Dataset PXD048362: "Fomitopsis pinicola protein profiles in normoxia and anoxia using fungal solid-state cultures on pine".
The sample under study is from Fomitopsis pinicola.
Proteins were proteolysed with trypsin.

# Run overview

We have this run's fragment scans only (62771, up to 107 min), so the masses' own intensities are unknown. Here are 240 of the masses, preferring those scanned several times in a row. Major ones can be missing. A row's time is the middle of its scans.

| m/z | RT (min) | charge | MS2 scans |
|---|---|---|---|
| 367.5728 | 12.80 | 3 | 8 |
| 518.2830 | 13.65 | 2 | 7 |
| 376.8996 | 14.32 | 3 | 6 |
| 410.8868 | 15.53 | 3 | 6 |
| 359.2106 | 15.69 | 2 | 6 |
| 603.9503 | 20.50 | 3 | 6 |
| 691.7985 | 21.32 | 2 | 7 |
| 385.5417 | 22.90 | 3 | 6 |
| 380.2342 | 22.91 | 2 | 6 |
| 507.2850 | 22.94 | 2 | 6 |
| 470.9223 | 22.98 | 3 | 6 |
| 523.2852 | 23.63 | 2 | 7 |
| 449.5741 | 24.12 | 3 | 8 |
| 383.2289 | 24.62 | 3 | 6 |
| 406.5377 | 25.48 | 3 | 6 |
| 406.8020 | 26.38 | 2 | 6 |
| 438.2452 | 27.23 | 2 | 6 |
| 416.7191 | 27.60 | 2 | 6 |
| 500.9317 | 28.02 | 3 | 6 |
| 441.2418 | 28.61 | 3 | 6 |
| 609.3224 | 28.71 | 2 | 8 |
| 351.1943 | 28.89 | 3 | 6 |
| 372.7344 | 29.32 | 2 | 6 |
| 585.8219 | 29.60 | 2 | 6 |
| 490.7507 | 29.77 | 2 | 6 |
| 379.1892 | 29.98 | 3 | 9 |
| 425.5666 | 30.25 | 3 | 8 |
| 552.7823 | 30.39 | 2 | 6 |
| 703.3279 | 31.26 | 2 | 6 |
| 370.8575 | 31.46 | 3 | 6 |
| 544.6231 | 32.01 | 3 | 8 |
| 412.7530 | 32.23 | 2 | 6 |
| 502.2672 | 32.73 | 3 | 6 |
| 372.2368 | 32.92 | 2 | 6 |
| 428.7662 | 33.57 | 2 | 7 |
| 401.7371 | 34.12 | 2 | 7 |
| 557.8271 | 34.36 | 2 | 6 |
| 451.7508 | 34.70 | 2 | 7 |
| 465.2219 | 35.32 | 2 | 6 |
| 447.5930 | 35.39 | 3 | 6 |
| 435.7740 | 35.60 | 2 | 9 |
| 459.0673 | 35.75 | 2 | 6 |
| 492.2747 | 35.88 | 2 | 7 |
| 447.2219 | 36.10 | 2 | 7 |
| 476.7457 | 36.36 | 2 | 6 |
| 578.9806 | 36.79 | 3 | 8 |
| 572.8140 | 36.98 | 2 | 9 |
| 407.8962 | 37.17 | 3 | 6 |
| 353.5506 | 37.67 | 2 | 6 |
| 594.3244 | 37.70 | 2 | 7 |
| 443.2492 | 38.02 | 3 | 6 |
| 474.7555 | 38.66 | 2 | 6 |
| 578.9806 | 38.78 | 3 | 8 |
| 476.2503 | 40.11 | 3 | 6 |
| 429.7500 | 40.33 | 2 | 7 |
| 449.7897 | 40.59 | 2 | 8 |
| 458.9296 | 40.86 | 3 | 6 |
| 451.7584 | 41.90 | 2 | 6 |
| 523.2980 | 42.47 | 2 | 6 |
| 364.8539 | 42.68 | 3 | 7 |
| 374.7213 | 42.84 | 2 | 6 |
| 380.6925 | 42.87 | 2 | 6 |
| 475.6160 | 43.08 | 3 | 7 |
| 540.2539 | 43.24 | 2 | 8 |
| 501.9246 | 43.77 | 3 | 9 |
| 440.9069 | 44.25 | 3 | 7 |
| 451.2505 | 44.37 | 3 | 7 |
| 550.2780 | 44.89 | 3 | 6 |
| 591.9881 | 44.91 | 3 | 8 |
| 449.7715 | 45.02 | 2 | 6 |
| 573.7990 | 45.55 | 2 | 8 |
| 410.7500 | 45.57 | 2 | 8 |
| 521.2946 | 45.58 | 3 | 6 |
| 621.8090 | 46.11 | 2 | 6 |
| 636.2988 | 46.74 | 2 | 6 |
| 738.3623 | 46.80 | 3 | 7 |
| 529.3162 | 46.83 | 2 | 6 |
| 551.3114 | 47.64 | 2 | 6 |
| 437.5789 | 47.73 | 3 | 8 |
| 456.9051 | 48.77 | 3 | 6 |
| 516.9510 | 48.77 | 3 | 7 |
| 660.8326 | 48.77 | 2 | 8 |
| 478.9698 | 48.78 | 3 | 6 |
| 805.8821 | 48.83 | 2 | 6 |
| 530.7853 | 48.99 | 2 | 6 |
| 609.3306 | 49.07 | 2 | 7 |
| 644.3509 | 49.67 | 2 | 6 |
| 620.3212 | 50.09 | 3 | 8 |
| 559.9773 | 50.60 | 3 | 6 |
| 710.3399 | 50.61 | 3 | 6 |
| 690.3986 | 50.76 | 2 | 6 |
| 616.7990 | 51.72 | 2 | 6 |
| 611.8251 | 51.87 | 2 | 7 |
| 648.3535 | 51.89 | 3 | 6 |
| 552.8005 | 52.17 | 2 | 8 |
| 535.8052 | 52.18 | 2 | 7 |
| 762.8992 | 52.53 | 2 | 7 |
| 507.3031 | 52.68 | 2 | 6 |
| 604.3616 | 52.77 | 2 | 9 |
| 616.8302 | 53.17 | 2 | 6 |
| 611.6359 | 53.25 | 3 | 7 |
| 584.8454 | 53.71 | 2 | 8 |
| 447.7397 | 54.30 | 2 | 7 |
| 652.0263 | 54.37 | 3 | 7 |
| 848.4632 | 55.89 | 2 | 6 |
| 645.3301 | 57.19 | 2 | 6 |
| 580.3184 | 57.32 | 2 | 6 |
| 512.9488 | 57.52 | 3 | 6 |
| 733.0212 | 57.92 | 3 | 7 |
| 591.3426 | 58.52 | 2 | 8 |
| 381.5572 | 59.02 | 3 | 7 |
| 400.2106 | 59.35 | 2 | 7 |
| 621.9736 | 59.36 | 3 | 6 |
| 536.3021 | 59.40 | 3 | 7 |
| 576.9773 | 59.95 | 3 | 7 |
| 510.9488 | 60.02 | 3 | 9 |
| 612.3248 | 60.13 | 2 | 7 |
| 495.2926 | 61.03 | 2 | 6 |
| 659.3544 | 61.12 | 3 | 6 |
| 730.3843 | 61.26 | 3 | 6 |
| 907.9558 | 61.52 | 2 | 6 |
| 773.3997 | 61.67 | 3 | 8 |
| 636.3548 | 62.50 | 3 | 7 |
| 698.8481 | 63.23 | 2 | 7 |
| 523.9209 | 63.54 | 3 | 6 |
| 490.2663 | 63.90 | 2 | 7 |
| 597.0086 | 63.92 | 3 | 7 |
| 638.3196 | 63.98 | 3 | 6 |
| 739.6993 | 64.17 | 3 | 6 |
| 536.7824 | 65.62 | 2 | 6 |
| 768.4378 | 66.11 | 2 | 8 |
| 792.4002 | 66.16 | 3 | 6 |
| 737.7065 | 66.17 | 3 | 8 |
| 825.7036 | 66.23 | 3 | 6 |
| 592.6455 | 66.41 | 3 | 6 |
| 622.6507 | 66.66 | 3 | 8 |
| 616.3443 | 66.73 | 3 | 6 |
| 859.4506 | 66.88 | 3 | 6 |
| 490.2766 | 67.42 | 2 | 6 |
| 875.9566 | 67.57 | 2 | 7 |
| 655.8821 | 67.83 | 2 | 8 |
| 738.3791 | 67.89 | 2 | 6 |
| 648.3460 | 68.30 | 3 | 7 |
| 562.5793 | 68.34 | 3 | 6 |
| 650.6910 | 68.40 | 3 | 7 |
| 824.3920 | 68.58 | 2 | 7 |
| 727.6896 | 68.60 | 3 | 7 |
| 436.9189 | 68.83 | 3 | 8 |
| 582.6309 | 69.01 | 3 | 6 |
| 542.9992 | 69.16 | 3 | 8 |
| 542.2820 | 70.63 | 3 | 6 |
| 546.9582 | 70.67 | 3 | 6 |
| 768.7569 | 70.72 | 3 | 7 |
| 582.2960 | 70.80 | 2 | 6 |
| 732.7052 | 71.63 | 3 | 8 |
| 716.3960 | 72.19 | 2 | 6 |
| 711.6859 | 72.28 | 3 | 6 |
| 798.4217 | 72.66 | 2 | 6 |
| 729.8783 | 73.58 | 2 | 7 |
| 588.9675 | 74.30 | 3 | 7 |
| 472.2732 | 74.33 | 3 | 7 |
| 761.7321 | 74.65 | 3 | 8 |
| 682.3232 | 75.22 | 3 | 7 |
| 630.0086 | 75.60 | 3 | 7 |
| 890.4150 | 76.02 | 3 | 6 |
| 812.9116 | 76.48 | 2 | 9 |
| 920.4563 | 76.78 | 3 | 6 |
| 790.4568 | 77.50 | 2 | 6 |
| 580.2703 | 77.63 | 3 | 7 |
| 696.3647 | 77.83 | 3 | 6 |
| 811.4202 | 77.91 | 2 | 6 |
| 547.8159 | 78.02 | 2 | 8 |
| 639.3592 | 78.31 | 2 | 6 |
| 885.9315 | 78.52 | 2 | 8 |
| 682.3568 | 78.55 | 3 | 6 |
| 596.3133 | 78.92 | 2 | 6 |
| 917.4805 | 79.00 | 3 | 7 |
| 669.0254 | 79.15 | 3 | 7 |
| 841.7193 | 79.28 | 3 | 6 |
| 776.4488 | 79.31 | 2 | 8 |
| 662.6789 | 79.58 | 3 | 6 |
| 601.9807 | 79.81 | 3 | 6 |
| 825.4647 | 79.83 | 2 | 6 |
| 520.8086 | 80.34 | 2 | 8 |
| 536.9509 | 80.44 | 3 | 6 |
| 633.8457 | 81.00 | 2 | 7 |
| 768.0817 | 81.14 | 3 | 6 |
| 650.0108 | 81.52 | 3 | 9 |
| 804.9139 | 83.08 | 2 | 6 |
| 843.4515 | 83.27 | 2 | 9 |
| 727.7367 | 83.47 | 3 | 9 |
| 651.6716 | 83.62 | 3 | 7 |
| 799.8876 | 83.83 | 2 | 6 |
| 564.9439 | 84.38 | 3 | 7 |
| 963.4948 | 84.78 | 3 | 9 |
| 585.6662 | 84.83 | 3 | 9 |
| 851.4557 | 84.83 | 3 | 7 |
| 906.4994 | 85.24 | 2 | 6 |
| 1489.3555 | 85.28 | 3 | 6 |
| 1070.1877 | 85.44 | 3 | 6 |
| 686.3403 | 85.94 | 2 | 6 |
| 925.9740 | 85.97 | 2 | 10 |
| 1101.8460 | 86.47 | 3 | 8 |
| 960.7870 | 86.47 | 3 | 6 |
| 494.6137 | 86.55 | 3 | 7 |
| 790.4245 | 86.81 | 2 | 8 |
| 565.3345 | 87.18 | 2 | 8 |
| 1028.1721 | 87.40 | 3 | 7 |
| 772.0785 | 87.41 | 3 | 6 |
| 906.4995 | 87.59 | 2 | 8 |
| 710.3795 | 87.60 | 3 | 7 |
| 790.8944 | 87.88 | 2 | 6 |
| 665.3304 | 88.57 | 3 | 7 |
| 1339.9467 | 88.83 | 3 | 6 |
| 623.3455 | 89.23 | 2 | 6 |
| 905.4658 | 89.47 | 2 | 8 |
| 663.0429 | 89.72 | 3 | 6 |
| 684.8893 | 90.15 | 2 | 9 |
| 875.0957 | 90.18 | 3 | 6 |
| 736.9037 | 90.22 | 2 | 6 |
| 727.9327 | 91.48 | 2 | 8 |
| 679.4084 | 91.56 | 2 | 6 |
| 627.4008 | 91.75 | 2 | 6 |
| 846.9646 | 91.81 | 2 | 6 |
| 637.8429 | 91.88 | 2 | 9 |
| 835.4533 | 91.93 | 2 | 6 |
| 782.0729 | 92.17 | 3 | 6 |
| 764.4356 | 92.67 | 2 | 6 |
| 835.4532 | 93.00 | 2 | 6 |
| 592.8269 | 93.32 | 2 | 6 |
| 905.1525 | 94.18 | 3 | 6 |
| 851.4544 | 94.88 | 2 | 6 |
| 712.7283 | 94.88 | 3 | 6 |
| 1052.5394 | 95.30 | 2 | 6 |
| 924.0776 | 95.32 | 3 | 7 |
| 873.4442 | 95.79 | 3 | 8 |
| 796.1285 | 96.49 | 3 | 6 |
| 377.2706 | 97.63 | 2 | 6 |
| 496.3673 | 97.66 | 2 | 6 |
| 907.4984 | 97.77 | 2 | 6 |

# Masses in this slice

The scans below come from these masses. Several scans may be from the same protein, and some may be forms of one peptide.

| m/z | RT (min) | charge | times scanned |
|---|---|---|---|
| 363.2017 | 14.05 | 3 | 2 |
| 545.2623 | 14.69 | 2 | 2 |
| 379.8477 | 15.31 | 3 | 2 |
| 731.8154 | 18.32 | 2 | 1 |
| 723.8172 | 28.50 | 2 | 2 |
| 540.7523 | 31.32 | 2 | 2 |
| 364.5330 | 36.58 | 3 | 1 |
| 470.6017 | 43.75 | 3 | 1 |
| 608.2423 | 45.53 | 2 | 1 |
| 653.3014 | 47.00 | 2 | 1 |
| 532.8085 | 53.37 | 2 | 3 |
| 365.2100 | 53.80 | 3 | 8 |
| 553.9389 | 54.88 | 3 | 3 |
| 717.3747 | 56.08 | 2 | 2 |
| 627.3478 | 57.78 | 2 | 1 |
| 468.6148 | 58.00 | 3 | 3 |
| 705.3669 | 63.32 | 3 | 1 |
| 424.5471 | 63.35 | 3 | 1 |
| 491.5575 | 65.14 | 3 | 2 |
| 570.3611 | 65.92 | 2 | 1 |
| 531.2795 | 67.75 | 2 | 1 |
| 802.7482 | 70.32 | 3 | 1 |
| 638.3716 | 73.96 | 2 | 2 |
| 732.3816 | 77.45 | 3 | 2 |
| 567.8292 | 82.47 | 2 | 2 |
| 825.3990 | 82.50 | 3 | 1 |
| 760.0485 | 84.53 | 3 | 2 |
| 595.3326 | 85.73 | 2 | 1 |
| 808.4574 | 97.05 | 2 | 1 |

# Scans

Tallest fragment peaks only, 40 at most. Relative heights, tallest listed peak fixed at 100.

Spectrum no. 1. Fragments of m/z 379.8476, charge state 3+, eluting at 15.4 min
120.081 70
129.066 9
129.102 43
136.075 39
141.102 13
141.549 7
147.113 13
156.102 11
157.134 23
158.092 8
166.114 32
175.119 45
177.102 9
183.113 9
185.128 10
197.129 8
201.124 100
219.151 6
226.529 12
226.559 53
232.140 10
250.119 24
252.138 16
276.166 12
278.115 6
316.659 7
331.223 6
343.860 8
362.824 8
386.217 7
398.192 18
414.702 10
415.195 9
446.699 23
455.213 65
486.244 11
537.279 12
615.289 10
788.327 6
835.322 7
Shortlist: {"DINYEGDRR": "very high"}
Source protein: Amine oxidase (FOMPIDRAFT_102040, S8EXF9, Fomitopsis schrenkii)
Ion assignments:
y(1): 175.119
y(2): 331.223
y(2)++: 166.114
y(4)++: 252.138
y(5)++: 316.659
y(6)++: 398.192
y(7)++: 455.213
y(1)-NH3: 158.092
y(4)-NH3: 486.244
y(5)-NH3: 615.289
y(7)-NH3++: 446.699
a(2): 201.124
int. NY-CO: 250.119
int. NY: 278.115
imm(Y): 136.075

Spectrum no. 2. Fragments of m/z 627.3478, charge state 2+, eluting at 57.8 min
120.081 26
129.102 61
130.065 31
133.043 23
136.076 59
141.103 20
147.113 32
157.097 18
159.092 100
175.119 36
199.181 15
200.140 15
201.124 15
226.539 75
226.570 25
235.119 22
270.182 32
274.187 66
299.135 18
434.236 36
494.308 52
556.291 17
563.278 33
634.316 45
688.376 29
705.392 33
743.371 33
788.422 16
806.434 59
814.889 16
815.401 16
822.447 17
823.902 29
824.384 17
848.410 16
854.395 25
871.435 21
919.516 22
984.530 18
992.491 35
Shortlist: {"GVILQGGAYTFK": "high"}
Source protein: BD-FAE-like domain-containing protein (FOMPIDRAFT_1047945, S8FVJ3, Fomitopsis schrenkii)
Ion assignments:
y(1): 147.113
y(7): 743.371
y(8): 871.435
b(2): 157.097
b(3): 270.182
a(2): 129.102
imm(F): 120.081
imm(Y): 136.076

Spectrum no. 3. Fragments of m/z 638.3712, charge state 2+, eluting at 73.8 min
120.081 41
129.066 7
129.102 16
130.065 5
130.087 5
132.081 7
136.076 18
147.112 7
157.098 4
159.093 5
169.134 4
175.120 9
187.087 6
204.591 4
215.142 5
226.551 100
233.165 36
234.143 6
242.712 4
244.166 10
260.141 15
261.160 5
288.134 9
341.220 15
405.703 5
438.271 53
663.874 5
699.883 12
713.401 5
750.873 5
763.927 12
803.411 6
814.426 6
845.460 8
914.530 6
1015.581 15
Shortlist: {"FITSYLLPPPK": "very high"}
Source protein: Amine oxidase (FOMPIDRAFT_102040, S8EXF9, Fomitopsis schrenkii)
Ion assignments:
y(1): 147.112
y(2): 244.166
y(3): 341.220
y(4): 438.271
y(8): 914.530
y(9): 1015.581
b(2): 261.160
y(1)-H2O: 129.102
y(1)-NH3: 130.087
a(2): 233.165
imm(F): 120.081
imm(Y): 136.076

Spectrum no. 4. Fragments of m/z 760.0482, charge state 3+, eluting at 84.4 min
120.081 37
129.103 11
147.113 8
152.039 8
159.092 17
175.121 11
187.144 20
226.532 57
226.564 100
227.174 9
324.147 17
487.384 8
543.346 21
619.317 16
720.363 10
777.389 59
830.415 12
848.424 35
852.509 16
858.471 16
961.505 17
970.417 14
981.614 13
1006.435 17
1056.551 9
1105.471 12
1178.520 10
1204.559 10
Shortlist: {"TLNDNGFEDVVIIAGTGAQSTR": "high"}
Source protein: Dihydrodipicolinate synthetase (FOMPIDRAFT_1059824, S8EDV2, Fomitopsis schrenkii)
Ion assignments:
y(1): 175.121
y(6): 619.317
y(7): 720.363
y(8): 777.389
y(9): 848.424
y(10): 961.505
b(10): 1105.471
b(11): 1204.559
y(9)-H2O: 830.415
a(2): 187.144
int. II: 227.174
imm(F): 120.081

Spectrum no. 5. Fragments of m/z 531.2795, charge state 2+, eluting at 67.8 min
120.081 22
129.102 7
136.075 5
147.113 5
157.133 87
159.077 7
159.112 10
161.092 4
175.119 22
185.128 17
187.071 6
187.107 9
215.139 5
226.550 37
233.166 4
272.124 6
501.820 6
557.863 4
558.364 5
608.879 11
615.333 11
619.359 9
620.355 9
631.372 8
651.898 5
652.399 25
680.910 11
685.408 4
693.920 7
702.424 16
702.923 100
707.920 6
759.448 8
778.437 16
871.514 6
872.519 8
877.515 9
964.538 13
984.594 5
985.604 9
Shortlist: {"DAFLPELEK": "high"}
Source protein: BD-FAE-like domain-containing protein (FOMPIDRAFT_1047945, S8FVJ3, Fomitopsis schrenkii)
Ion assignments:
y(1): 147.113
y(5): 615.333
b(2): 187.071
y(1)-H2O: 129.102
a(2): 159.077
imm(F): 120.081

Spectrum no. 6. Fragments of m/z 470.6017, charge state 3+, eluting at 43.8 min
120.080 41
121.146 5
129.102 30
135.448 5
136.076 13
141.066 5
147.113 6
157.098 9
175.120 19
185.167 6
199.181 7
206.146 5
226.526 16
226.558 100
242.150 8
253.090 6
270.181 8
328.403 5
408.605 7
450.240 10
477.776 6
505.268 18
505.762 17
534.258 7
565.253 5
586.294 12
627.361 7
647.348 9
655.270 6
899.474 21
Relative to scan 2, the neutral mass is about 156.10 Da heavier. Shared peaks include that scan's b(2) and b(3). Shifted by that mass: scan 2's y(7) to 899.474 (y(8) here).
Shortlist: {"GVILQGGAYTFKR": "high"}
Source protein: BD-FAE-like domain-containing protein (FOMPIDRAFT_1047945, S8FVJ3, Fomitopsis schrenkii)
Ion assignments:
y(1): 175.120
y(8): 899.474
y(8)++: 450.240
y(11)++: 627.361
b(2): 157.098
b(3): 270.181
y(9)-H2O++: 505.268
y(9)-NH3++: 505.762
a(2): 129.102
int. LQ: 242.150
imm(F): 120.080
imm(Y): 136.076

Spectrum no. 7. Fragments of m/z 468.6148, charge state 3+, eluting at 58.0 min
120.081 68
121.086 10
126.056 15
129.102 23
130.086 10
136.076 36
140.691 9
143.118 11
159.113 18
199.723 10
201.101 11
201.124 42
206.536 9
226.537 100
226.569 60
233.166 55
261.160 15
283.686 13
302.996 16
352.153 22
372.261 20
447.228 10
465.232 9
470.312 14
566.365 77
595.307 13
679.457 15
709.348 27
Compared with scan 3, this peptide measures about 128.09 Da heavier. Recurring here: scan 3's b(2). Moved by the same mass: that scan's y(2) to 372.261 (y(3) here), y(4) to 566.365 (y(5) here).
Shortlist: {"FITSYLLPPPKK": "high"}
Source protein: Amine oxidase (FOMPIDRAFT_102040, S8EXF9, Fomitopsis schrenkii)
Ion assignments:
y(3): 372.261
y(5): 566.365
y(5)++: 283.686
y(6): 679.457
b(2): 261.160
y(1)-H2O: 129.102
y(1)-NH3: 130.086
a(2): 233.166
int. TSY: 352.153
int. ITSY: 465.232
imm(F): 120.081
imm(Y): 136.076

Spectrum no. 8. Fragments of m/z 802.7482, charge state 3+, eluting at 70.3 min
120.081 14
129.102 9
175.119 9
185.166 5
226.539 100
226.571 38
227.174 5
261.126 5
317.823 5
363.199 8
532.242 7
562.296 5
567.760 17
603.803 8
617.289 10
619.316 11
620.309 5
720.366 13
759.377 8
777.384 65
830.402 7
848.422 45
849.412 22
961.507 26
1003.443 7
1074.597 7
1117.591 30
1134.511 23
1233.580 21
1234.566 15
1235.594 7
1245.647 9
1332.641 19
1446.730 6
Relative to scan 4, this peptide measures about 128.10 Da heavier. Recurring here: scan 4's y(1), y(6), y(7), y(8), y(9) and y(10). Shifted by that mass: that scan's b(10) to 1233.580 (b(11) here), b(11) to 1332.641 (b(12) here).
Shortlist: {"KTLNDNGFEDVVIIAGTGAQSTR": "very high"}
Source protein: Dihydrodipicolinate synthetase (FOMPIDRAFT_1059824, S8EDV2, Fomitopsis schrenkii)
Ion assignments:
y(1): 175.119
y(3): 363.199
y(5): 562.296
y(6): 619.316
y(7): 720.366
y(8): 777.384
y(9): 848.422
y(10): 961.507
y(11): 1074.597
b(10): 1134.511
b(10)++: 567.760
b(11): 1233.580
b(11)++: 617.289
b(12): 1332.641
y(8)-H2O: 759.377
y(9)-H2O: 830.402
int. II: 227.174
imm(F): 120.081

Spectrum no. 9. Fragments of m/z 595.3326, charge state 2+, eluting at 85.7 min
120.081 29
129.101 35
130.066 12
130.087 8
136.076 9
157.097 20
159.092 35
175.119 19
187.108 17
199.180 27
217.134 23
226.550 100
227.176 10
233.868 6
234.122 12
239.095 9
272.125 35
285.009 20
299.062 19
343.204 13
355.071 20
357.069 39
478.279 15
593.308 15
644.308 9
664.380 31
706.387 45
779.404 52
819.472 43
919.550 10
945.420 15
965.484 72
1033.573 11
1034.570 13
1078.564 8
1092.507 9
Shortlist: {"GVDVIIDFVGR": "very high"}
Source protein: Enoyl reductase (ER) domain-containing protein (FOMPIDRAFT_161321, S8EAF2, Fomitopsis schrenkii)
Ion assignments:
y(1): 175.119
y(4): 478.279
y(5): 593.308
y(6): 706.387
y(7): 819.472
y(9): 1033.573
b(2): 157.097
b(3): 272.125
a(2): 129.101
imm(F): 120.081
y(9) M+1: 1034.570
Likely also present: LLWDFQTLR/2 at m/z 596.33, with b(2) 227.176, y(5) 664.380, y(6) 779.404, y(7) 965.484, y(8) 1078.564

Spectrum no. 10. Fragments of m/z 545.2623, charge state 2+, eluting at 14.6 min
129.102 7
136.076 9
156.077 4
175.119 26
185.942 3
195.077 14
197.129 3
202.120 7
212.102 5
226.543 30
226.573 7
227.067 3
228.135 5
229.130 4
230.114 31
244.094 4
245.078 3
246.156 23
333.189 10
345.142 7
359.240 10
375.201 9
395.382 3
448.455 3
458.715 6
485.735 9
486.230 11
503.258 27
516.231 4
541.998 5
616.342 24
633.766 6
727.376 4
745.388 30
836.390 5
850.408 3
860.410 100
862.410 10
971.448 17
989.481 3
Shortlist: {"TQDEIQEAR": "very high"}
Source protein: Cytochrome b-c1 complex subunit Rieske, mitochondrial (FOMPIDRAFT_1022014, S8FT46, Fomitopsis schrenkii)
Ion assignments:
y(1): 175.119
y(2): 246.156
y(3): 375.201
y(4): 503.258
y(5): 616.342
y(6): 745.388
y(7): 860.410
b(2): 230.114
b(3): 345.142
y(2)-NH3: 229.130
y(4)-NH3: 486.230
y(6)-H2O: 727.376
y(8)-NH3: 971.448
y(8)-H2O++: 485.735
b(2)-H2O: 212.102
a(2): 202.120
int. DE-H2O: 227.067
int. QD: 244.094
int. DE: 245.078

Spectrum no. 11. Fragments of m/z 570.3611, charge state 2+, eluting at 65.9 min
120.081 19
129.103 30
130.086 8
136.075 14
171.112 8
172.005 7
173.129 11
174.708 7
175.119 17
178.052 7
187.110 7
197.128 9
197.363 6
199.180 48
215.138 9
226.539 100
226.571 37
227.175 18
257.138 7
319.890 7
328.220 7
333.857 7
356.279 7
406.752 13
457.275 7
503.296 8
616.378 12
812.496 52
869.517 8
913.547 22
Shortlist: {"LITPVLNITR": "very high"}
Source protein: Acyl-CoA dehydrogenase/oxidase C-terminal domain-containing protein (FOMPIDRAFT_1057572, S8EQS4, Fomitopsis schrenkii)
Ion assignments:
y(1): 175.119
y(4): 503.296
y(5): 616.378
y(7): 812.496
y(7)++: 406.752
y(8): 913.547
y(8)++: 457.275
b(2): 227.175
b(3): 328.220
a(2): 199.180

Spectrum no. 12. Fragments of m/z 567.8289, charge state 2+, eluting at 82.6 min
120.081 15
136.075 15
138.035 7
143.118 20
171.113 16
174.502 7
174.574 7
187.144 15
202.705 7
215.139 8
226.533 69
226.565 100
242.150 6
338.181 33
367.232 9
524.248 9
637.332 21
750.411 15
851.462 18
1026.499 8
Shortlist: {"GILTIIADYR": "very high"}
Source protein: a variant or close relative of BD-FAE-like domain-containing protein (FOMPIDRAFT_1047945, S8FVJ3, Fomitopsis schrenkii)
Ion assignments:
y(2): 338.181
y(4): 524.248
y(5): 637.332
y(6): 750.411
y(7): 851.462
b(2): 171.113
b(4)-H2O: 367.232
a(2): 143.118
imm(Y): 136.075

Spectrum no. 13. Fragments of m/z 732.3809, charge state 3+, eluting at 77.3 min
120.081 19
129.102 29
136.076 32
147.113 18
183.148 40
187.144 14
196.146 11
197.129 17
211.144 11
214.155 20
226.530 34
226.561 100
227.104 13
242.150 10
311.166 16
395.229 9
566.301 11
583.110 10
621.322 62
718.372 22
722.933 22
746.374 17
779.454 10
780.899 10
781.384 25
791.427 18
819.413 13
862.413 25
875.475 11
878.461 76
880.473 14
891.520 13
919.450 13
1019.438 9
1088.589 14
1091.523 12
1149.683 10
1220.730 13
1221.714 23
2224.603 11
Shortlist: unknown

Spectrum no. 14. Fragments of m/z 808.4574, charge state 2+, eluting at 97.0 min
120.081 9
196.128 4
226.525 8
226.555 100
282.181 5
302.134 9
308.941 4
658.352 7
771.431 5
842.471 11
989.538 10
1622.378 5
Shortlist: {"SVDVLLFAIPTEGVR": "high"}
Source protein: Glycerol-3-phosphate dehydrogenase [NAD(+)] (FOMPIDRAFT_1058375, S8G133, Fomitopsis schrenkii)
Ion assignments:
y(6): 658.352
y(7): 771.431
y(8): 842.471
y(9): 989.538
b(3): 302.134
int. AIP: 282.181
imm(F): 120.081

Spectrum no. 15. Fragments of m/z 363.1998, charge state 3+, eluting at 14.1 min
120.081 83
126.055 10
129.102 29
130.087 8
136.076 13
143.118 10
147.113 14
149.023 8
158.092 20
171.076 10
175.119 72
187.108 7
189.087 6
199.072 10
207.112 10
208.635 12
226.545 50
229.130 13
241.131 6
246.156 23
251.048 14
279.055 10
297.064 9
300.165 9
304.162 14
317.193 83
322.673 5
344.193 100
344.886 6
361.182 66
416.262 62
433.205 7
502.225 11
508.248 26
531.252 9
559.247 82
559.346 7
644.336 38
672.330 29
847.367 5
Shortlist: {"TRDEGIVAAR": "very high"}
Source protein: Amine oxidase (FOMPIDRAFT_102040, S8EXF9, Fomitopsis schrenkii)
Ion assignments:
y(1): 175.119
y(2): 246.156
y(3): 317.193
y(4): 416.262
y(4)++: 208.635
b(4): 502.225
b(5): 559.247
b(6): 672.330
y(1)-NH3: 158.092
y(2)-NH3: 229.130
y(3)-NH3: 300.165
b(2)-NH3: 241.131
a(5): 531.252
a(6): 644.336

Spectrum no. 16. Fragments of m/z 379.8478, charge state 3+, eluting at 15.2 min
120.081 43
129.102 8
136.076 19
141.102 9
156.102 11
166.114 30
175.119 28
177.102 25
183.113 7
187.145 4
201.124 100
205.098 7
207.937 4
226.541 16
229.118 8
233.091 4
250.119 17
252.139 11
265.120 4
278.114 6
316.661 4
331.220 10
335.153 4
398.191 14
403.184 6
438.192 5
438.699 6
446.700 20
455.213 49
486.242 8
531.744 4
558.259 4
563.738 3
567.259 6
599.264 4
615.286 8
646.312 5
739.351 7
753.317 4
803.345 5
Same precursor as scan 1 and at about the same time. Shared peaks include scan 1's y(1), y(2), y(2)++, y(4)++, y(5)++, y(6)++ and y(7)++.
Shortlist: {"DINYEGDRR": "very high"}
Source protein: Amine oxidase (FOMPIDRAFT_102040, S8EXF9, Fomitopsis schrenkii)
Ion assignments:
y(1): 175.119
y(2): 331.220
y(2)++: 166.114
y(4)++: 252.139
y(5)++: 316.661
y(6)++: 398.191
y(7)++: 455.213
b(2): 229.118
y(4)-NH3: 486.242
y(5)-NH3: 615.286
y(7)-NH3++: 446.700
a(2): 201.124
int. NY-CO: 250.119
int. NY: 278.114
imm(Y): 136.076

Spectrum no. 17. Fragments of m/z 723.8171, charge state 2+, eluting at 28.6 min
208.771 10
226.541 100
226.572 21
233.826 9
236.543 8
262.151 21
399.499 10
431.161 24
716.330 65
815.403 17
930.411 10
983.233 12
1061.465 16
Shortlist: {"SNPSMDVPGANDSR": "high"}
Source protein: Amine oxidase (FOMPIDRAFT_102040, S8EXF9, Fomitopsis schrenkii)
Ion assignments:
y(2): 262.151
y(7): 716.330
y(8): 815.403
y(9): 930.411
y(10): 1061.465
int. PSMD: 431.161

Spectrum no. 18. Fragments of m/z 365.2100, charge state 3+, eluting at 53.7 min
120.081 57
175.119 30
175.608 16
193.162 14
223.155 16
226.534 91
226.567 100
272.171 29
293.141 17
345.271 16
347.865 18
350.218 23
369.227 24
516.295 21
Shortlist: {"VIHIDFPPR": "very high"}
Source protein: Amine oxidase (FOMPIDRAFT_102040, S8EXF9, Fomitopsis schrenkii)
Ion assignments:
y(1): 175.119
y(2): 272.171
y(3): 369.227
y(4): 516.295
b(3): 350.218
imm(F): 120.081

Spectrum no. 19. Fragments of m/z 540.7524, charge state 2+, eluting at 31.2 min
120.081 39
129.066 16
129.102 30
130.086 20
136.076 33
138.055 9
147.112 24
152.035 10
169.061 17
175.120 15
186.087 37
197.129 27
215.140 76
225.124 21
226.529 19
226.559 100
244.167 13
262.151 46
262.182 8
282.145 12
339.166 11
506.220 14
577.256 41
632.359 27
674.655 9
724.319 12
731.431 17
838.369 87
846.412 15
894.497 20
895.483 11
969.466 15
Shortlist: {"EIGGFAEDSR": "very high"}
Source protein: BD-FAE-like domain-containing protein (FOMPIDRAFT_1047945, S8FVJ3, Fomitopsis schrenkii)
Ion assignments:
y(1): 175.120
y(2): 262.151
y(4): 506.220
y(5): 577.256
y(6): 724.319
y(8): 838.369
b(2)-H2O: 225.124
b(3)-H2O: 282.145
b(4)-H2O: 339.166
a(2): 215.140
imm(F): 120.081

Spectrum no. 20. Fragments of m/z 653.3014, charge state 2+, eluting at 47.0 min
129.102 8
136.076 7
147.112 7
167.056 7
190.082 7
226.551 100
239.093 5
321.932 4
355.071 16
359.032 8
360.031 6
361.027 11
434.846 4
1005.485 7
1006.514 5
Shortlist: {"DGQWEVDTVEK": "low"}
Source protein: Amine oxidase (FOMPIDRAFT_102040, S8EXF9, Fomitopsis schrenkii), if the peptide is right
Ion assignments:
y(1): 147.112
y(8): 1005.485
y(1)-H2O: 129.102

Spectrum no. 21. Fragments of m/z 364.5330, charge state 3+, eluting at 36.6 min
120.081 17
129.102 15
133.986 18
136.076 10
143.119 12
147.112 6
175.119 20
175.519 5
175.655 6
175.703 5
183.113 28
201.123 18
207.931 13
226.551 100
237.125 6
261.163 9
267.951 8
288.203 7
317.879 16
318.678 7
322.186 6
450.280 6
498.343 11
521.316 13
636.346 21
Shortlist: {"QVDLDAFKR": "very high"}
Source protein: Acyl-CoA dehydrogenase/oxidase C-terminal domain-containing protein (FOMPIDRAFT_1057572, S8EQS4, Fomitopsis schrenkii)
Ion assignments:
y(1): 175.119
y(3): 450.280
y(4): 521.316
y(4)++: 261.163
y(5): 636.346
y(5)++: 318.678
imm(F): 120.081

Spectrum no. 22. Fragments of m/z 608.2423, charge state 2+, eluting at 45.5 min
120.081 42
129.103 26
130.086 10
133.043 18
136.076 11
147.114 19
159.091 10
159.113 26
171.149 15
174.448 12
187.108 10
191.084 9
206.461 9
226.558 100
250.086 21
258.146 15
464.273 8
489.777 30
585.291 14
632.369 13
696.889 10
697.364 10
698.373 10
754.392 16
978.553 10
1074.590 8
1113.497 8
Shortlist: {"SVAAFSDGAC[Carbamidomethyl]C[Carbamidomethyl]A": "high"}
Source protein: Amine oxidase (FOMPIDRAFT_102040, S8EXF9, Fomitopsis schrenkii)
Ion assignments:
y(2): 250.086
b(2): 187.108
b(3): 258.146
a(2): 159.113
imm(F): 120.081
imm(C(cam)): 133.043

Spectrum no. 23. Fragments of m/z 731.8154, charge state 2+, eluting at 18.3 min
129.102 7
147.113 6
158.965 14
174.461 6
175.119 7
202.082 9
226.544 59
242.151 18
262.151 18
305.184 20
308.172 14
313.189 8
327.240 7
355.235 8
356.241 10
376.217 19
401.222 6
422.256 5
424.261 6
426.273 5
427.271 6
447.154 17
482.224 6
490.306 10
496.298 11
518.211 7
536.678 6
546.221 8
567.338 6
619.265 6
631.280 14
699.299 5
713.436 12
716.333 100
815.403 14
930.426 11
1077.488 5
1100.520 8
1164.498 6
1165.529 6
Compared with scan 17, this peptide measures about 16.00 Da heavier. Recurring here: scan 17's y(2), y(7), y(8) and y(9).
Shortlist: {"SNPSM[Oxidation]DVPGANDSR": "very high"}
Source protein: Amine oxidase (FOMPIDRAFT_102040, S8EXF9, Fomitopsis schrenkii)
Ion assignments:
y(1): 175.119
y(2): 262.151
y(7): 716.333
y(8): 815.403
y(9): 930.426
y(11): 1164.498
y(12)++: 631.280
b(2): 202.082
int. PSM[Oxidation]D: 447.154
int. PSM[Oxidation]DV: 546.221

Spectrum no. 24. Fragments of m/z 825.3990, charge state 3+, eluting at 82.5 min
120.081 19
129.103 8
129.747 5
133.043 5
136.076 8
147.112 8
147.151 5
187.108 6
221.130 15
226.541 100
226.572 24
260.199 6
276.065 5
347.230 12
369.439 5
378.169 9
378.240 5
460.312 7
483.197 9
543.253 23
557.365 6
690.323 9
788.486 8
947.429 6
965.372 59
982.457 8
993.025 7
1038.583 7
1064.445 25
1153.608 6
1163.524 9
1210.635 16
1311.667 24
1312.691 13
Shortlist: {"RAEADFC[Carbamidomethyl]DVVTGDSYNTLLSLK": "very high"}
Source protein: Amine oxidase (FOMPIDRAFT_102040, S8EXF9, Fomitopsis schrenkii)
Ion assignments:
y(1): 147.112
y(2): 260.199
y(3): 347.230
y(4): 460.312
y(7): 788.486
y(9): 1038.583
y(10): 1153.608
y(11): 1210.635
y(12): 1311.667
b(5): 543.253
b(6): 690.323
b(8): 965.372
b(8)++: 483.197
b(9): 1064.445
b(10): 1163.524
y(1)-H2O: 129.103
int. C[Carbamidomethyl]D: 276.065
imm(F): 120.081
imm(C(cam)): 133.043
imm(Y): 136.076

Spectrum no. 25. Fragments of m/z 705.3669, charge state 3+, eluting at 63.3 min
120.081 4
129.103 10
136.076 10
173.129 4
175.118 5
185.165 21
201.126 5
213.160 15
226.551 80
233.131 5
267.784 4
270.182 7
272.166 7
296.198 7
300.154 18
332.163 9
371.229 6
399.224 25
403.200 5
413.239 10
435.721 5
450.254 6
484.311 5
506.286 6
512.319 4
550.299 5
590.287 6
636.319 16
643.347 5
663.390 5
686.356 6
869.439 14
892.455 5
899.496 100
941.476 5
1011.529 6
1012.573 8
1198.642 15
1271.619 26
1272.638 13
Shortlist: {"LSLAEMVVPYAAPEHPHPR": "high"}
Source protein: Amine oxidase (FOMPIDRAFT_102040, S8EXF9, Fomitopsis schrenkii)
Ion assignments:
y(1): 175.118
y(4): 506.286
y(5): 643.347
y(7): 869.439
y(9): 1011.529
y(11): 1271.619
y(11)++: 636.319
b(2): 201.126
b(3)-H2O: 296.198
a(2): 173.129
int. PYA: 332.163
int. PYAA: 403.200
imm(Y): 136.076
Likely also present: VLGEIPIVASEQR/2 at m/z 705.90, with b(2) 213.160, b(3) 270.182, b(4) 399.224, y(5) 590.287, y(8) 899.496, y(11) 1198.642

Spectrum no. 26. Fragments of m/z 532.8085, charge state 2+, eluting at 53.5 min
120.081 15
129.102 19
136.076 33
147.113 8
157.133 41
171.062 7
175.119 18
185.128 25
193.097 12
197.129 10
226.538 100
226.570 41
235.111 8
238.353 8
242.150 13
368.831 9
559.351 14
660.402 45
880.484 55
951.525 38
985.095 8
Shortlist: {"LAGYTITGLR": "very high"}
Source protein: Amine oxidase (FOMPIDRAFT_102040, S8EXF9, Fomitopsis schrenkii)
Ion assignments:
y(1): 175.119
y(5): 559.351
y(6): 660.402
y(8): 880.484
y(9): 951.525
b(2): 185.128
b(3): 242.150
a(2): 157.133
imm(Y): 136.076

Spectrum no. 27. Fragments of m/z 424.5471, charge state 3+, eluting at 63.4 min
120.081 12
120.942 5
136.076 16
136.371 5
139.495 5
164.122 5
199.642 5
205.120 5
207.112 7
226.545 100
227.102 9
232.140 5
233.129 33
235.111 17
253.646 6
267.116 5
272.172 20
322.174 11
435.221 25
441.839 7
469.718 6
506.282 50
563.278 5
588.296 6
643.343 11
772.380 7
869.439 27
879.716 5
Compared with scan 25, this peptide measures about 842.46 Da lighter. The peaks in common include that scan's y(4), y(5) and y(7).
Shortlist: {"PYAAPEHPHPR": "very high"}
Source protein: Amine oxidase (FOMPIDRAFT_102040, S8EXF9, Fomitopsis schrenkii)
Ion assignments:
y(2): 272.172
y(3)++: 205.120
y(4): 506.282
y(4)++: 253.646
y(5): 643.343
y(5)++: 322.174
y(6): 772.380
y(7): 869.439
y(7)++: 435.221
a(2): 233.129
int. PE: 227.102
imm(Y): 136.076

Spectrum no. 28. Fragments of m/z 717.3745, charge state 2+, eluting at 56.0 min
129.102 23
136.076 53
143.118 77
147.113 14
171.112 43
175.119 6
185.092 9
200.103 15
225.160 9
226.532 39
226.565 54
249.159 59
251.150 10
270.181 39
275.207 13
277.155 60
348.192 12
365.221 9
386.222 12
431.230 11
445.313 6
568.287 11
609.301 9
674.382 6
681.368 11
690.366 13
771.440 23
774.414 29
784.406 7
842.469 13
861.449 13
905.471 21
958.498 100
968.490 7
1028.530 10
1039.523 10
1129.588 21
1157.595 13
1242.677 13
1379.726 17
Shortlist: {"YLAQPSPSGSLWK": "very high"}
Source protein: Amine oxidase (FOMPIDRAFT_102040, S8EXF9, Fomitopsis schrenkii)
Ion assignments:
y(1): 147.113
y(7): 774.414
y(8): 861.449
y(8)++: 431.230
y(9): 958.498
y(11): 1157.595
b(2): 277.155
b(3): 348.192
y(1)-H2O: 129.102
a(2): 249.159
imm(Y): 136.076

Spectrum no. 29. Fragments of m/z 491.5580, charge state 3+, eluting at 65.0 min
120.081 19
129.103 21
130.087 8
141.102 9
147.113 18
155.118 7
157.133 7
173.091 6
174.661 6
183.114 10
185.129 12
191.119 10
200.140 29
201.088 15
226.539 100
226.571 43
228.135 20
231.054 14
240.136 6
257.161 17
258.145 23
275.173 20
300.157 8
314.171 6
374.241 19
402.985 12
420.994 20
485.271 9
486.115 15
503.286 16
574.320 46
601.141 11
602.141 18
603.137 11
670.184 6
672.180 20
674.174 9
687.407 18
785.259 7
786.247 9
Shortlist: none found

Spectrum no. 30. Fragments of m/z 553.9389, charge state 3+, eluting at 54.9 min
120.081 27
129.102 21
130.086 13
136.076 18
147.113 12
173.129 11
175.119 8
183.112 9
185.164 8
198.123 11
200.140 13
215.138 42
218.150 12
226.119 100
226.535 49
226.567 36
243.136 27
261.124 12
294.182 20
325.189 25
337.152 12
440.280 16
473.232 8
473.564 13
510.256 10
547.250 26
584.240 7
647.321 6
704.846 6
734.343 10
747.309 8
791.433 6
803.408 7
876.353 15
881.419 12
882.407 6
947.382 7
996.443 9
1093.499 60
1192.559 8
Shortlist: {"IEPQVPDFSHYEAK": "very high"}
Source protein: Cytochrome b-c1 complex subunit Rieske, mitochondrial (FOMPIDRAFT_1022014, S8FT46, Fomitopsis schrenkii)
Ion assignments:
y(1): 147.113
y(2): 218.150
y(4): 510.256
y(5): 647.321
y(6): 734.343
y(7): 881.419
y(8): 996.443
y(9): 1093.499
y(9)++: 547.250
y(10): 1192.559
y(12)+++: 473.232
b(2): 243.136
y(1)-H2O: 129.102
y(1)-NH3: 130.086
y(2)-H2O: 200.140
a(2): 215.138
int. PQ-CO: 198.123
int. PQ: 226.119
int. PQV: 325.189
int. PDFSHY: 747.309
imm(F): 120.081
imm(Y): 136.076
y(12)+++ M+1: 473.564

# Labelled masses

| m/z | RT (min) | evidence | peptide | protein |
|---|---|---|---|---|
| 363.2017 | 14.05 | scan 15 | TRDEGIVAAR | Amine oxidase (S8EXF9) |
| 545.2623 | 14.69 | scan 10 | TQDEIQEAR | Cytochrome b-c1 complex subunit Rieske, mitochondrial (S8FT46) |
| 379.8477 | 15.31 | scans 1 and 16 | DINYEGDRR | Amine oxidase (S8EXF9) |
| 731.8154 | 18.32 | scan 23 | SNPSM[Oxidation]DVPGANDSR | Amine oxidase (S8EXF9) |
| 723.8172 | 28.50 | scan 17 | SNPSMDVPGANDSR | Amine oxidase (S8EXF9) |
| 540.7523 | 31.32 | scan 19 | EIGGFAEDSR | BD-FAE-like domain-containing protein (S8FVJ3) |
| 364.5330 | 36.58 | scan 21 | QVDLDAFKR | Acyl-CoA dehydrogenase/oxidase C-terminal domain-containing protein (S8EQS4) |
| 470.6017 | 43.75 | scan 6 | GVILQGGAYTFKR | BD-FAE-like domain-containing protein (S8FVJ3) |
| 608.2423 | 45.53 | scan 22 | SVAAFSDGAC[Carbamidomethyl]C[Carbamidomethyl]A | Amine oxidase (S8EXF9) |
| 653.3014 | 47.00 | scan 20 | DGQWEVDTVEK (uncertain) | Amine oxidase (S8EXF9), if the peptide is right |
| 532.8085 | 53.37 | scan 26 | LAGYTITGLR | Amine oxidase (S8EXF9) |
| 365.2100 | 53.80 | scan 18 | VIHIDFPPR | Amine oxidase (S8EXF9) |
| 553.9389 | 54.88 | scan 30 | IEPQVPDFSHYEAK | Cytochrome b-c1 complex subunit Rieske, mitochondrial (S8FT46) |
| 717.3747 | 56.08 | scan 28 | YLAQPSPSGSLWK | Amine oxidase (S8EXF9) |
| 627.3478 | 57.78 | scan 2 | GVILQGGAYTFK | BD-FAE-like domain-containing protein (S8FVJ3) |
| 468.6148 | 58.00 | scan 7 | FITSYLLPPPKK | Amine oxidase (S8EXF9) |
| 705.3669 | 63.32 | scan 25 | LSLAEMVVPYAAPEHPHPR | Amine oxidase (S8EXF9) |
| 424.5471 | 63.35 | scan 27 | PYAAPEHPHPR | Amine oxidase (S8EXF9) |
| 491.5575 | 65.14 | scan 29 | unlabelled | - |
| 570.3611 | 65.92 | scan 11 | LITPVLNITR | Acyl-CoA dehydrogenase/oxidase C-terminal domain-containing protein (S8EQS4) |
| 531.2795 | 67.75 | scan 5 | DAFLPELEK | BD-FAE-like domain-containing protein (S8FVJ3) |
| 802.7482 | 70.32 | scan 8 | KTLNDNGFEDVVIIAGTGAQSTR | Dihydrodipicolinate synthetase (S8EDV2) |
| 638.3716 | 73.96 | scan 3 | FITSYLLPPPK | Amine oxidase (S8EXF9) |
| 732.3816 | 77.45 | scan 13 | unlabelled | - |
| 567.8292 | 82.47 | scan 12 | GILTIIADYR | a variant or close relative of BD-FAE-like domain-containing protein (S8FVJ3) |
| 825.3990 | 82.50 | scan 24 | RAEADFC[Carbamidomethyl]DVVTGDSYNTLLSLK | Amine oxidase (S8EXF9) |
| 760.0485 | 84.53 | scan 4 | TLNDNGFEDVVIIAGTGAQSTR | Dihydrodipicolinate synthetase (S8EDV2) |
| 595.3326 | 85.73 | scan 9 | GVDVIIDFVGR | Enoyl reductase (ER) domain-containing protein (S8EAF2) |
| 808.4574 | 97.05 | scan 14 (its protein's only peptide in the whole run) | SVDVLLFAIPTEGVR | Glycerol-3-phosphate dehydrogenase [NAD(+)] (S8G133) (rests on one peptide) |

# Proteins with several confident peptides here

- Scans 1, 3, 7, 15, 16, 17, 18, 22, 23, 24, 25, 26, 27 and 28: 12 peptides of Amine oxidase (FOMPIDRAFT_102040, S8EXF9, Fomitopsis schrenkii). These scans cover residues 59-70, 97-118, 222-243, 359-377, 573-581, 597-606, 614-623 and 715-740 of its 740 residues. Scan 20 may belong here too.
- Scans 2, 5, 6, 12 and 19: 5 peptides of BD-FAE-like domain-containing protein (FOMPIDRAFT_1047945, S8FVJ3, Fomitopsis schrenkii) or of its close relatives.
- Scans 4 and 8: 2 peptides of Dihydrodipicolinate synthetase (FOMPIDRAFT_1059824, S8EDV2, Fomitopsis schrenkii). These scans cover residues 72-94 of its 309 residues.
- Scans 10 and 30: 2 peptides of Cytochrome b-c1 complex subunit Rieske, mitochondrial (FOMPIDRAFT_1022014, S8FT46, Fomitopsis schrenkii). These scans cover residues 97-110 and 185-193 of its 280 residues.
- Scans 11 and 21: 2 peptides of Acyl-CoA dehydrogenase/oxidase C-terminal domain-containing protein (FOMPIDRAFT_1057572, S8EQS4, Fomitopsis schrenkii). These scans cover residues 306-315 and 550-558 of its 603 residues.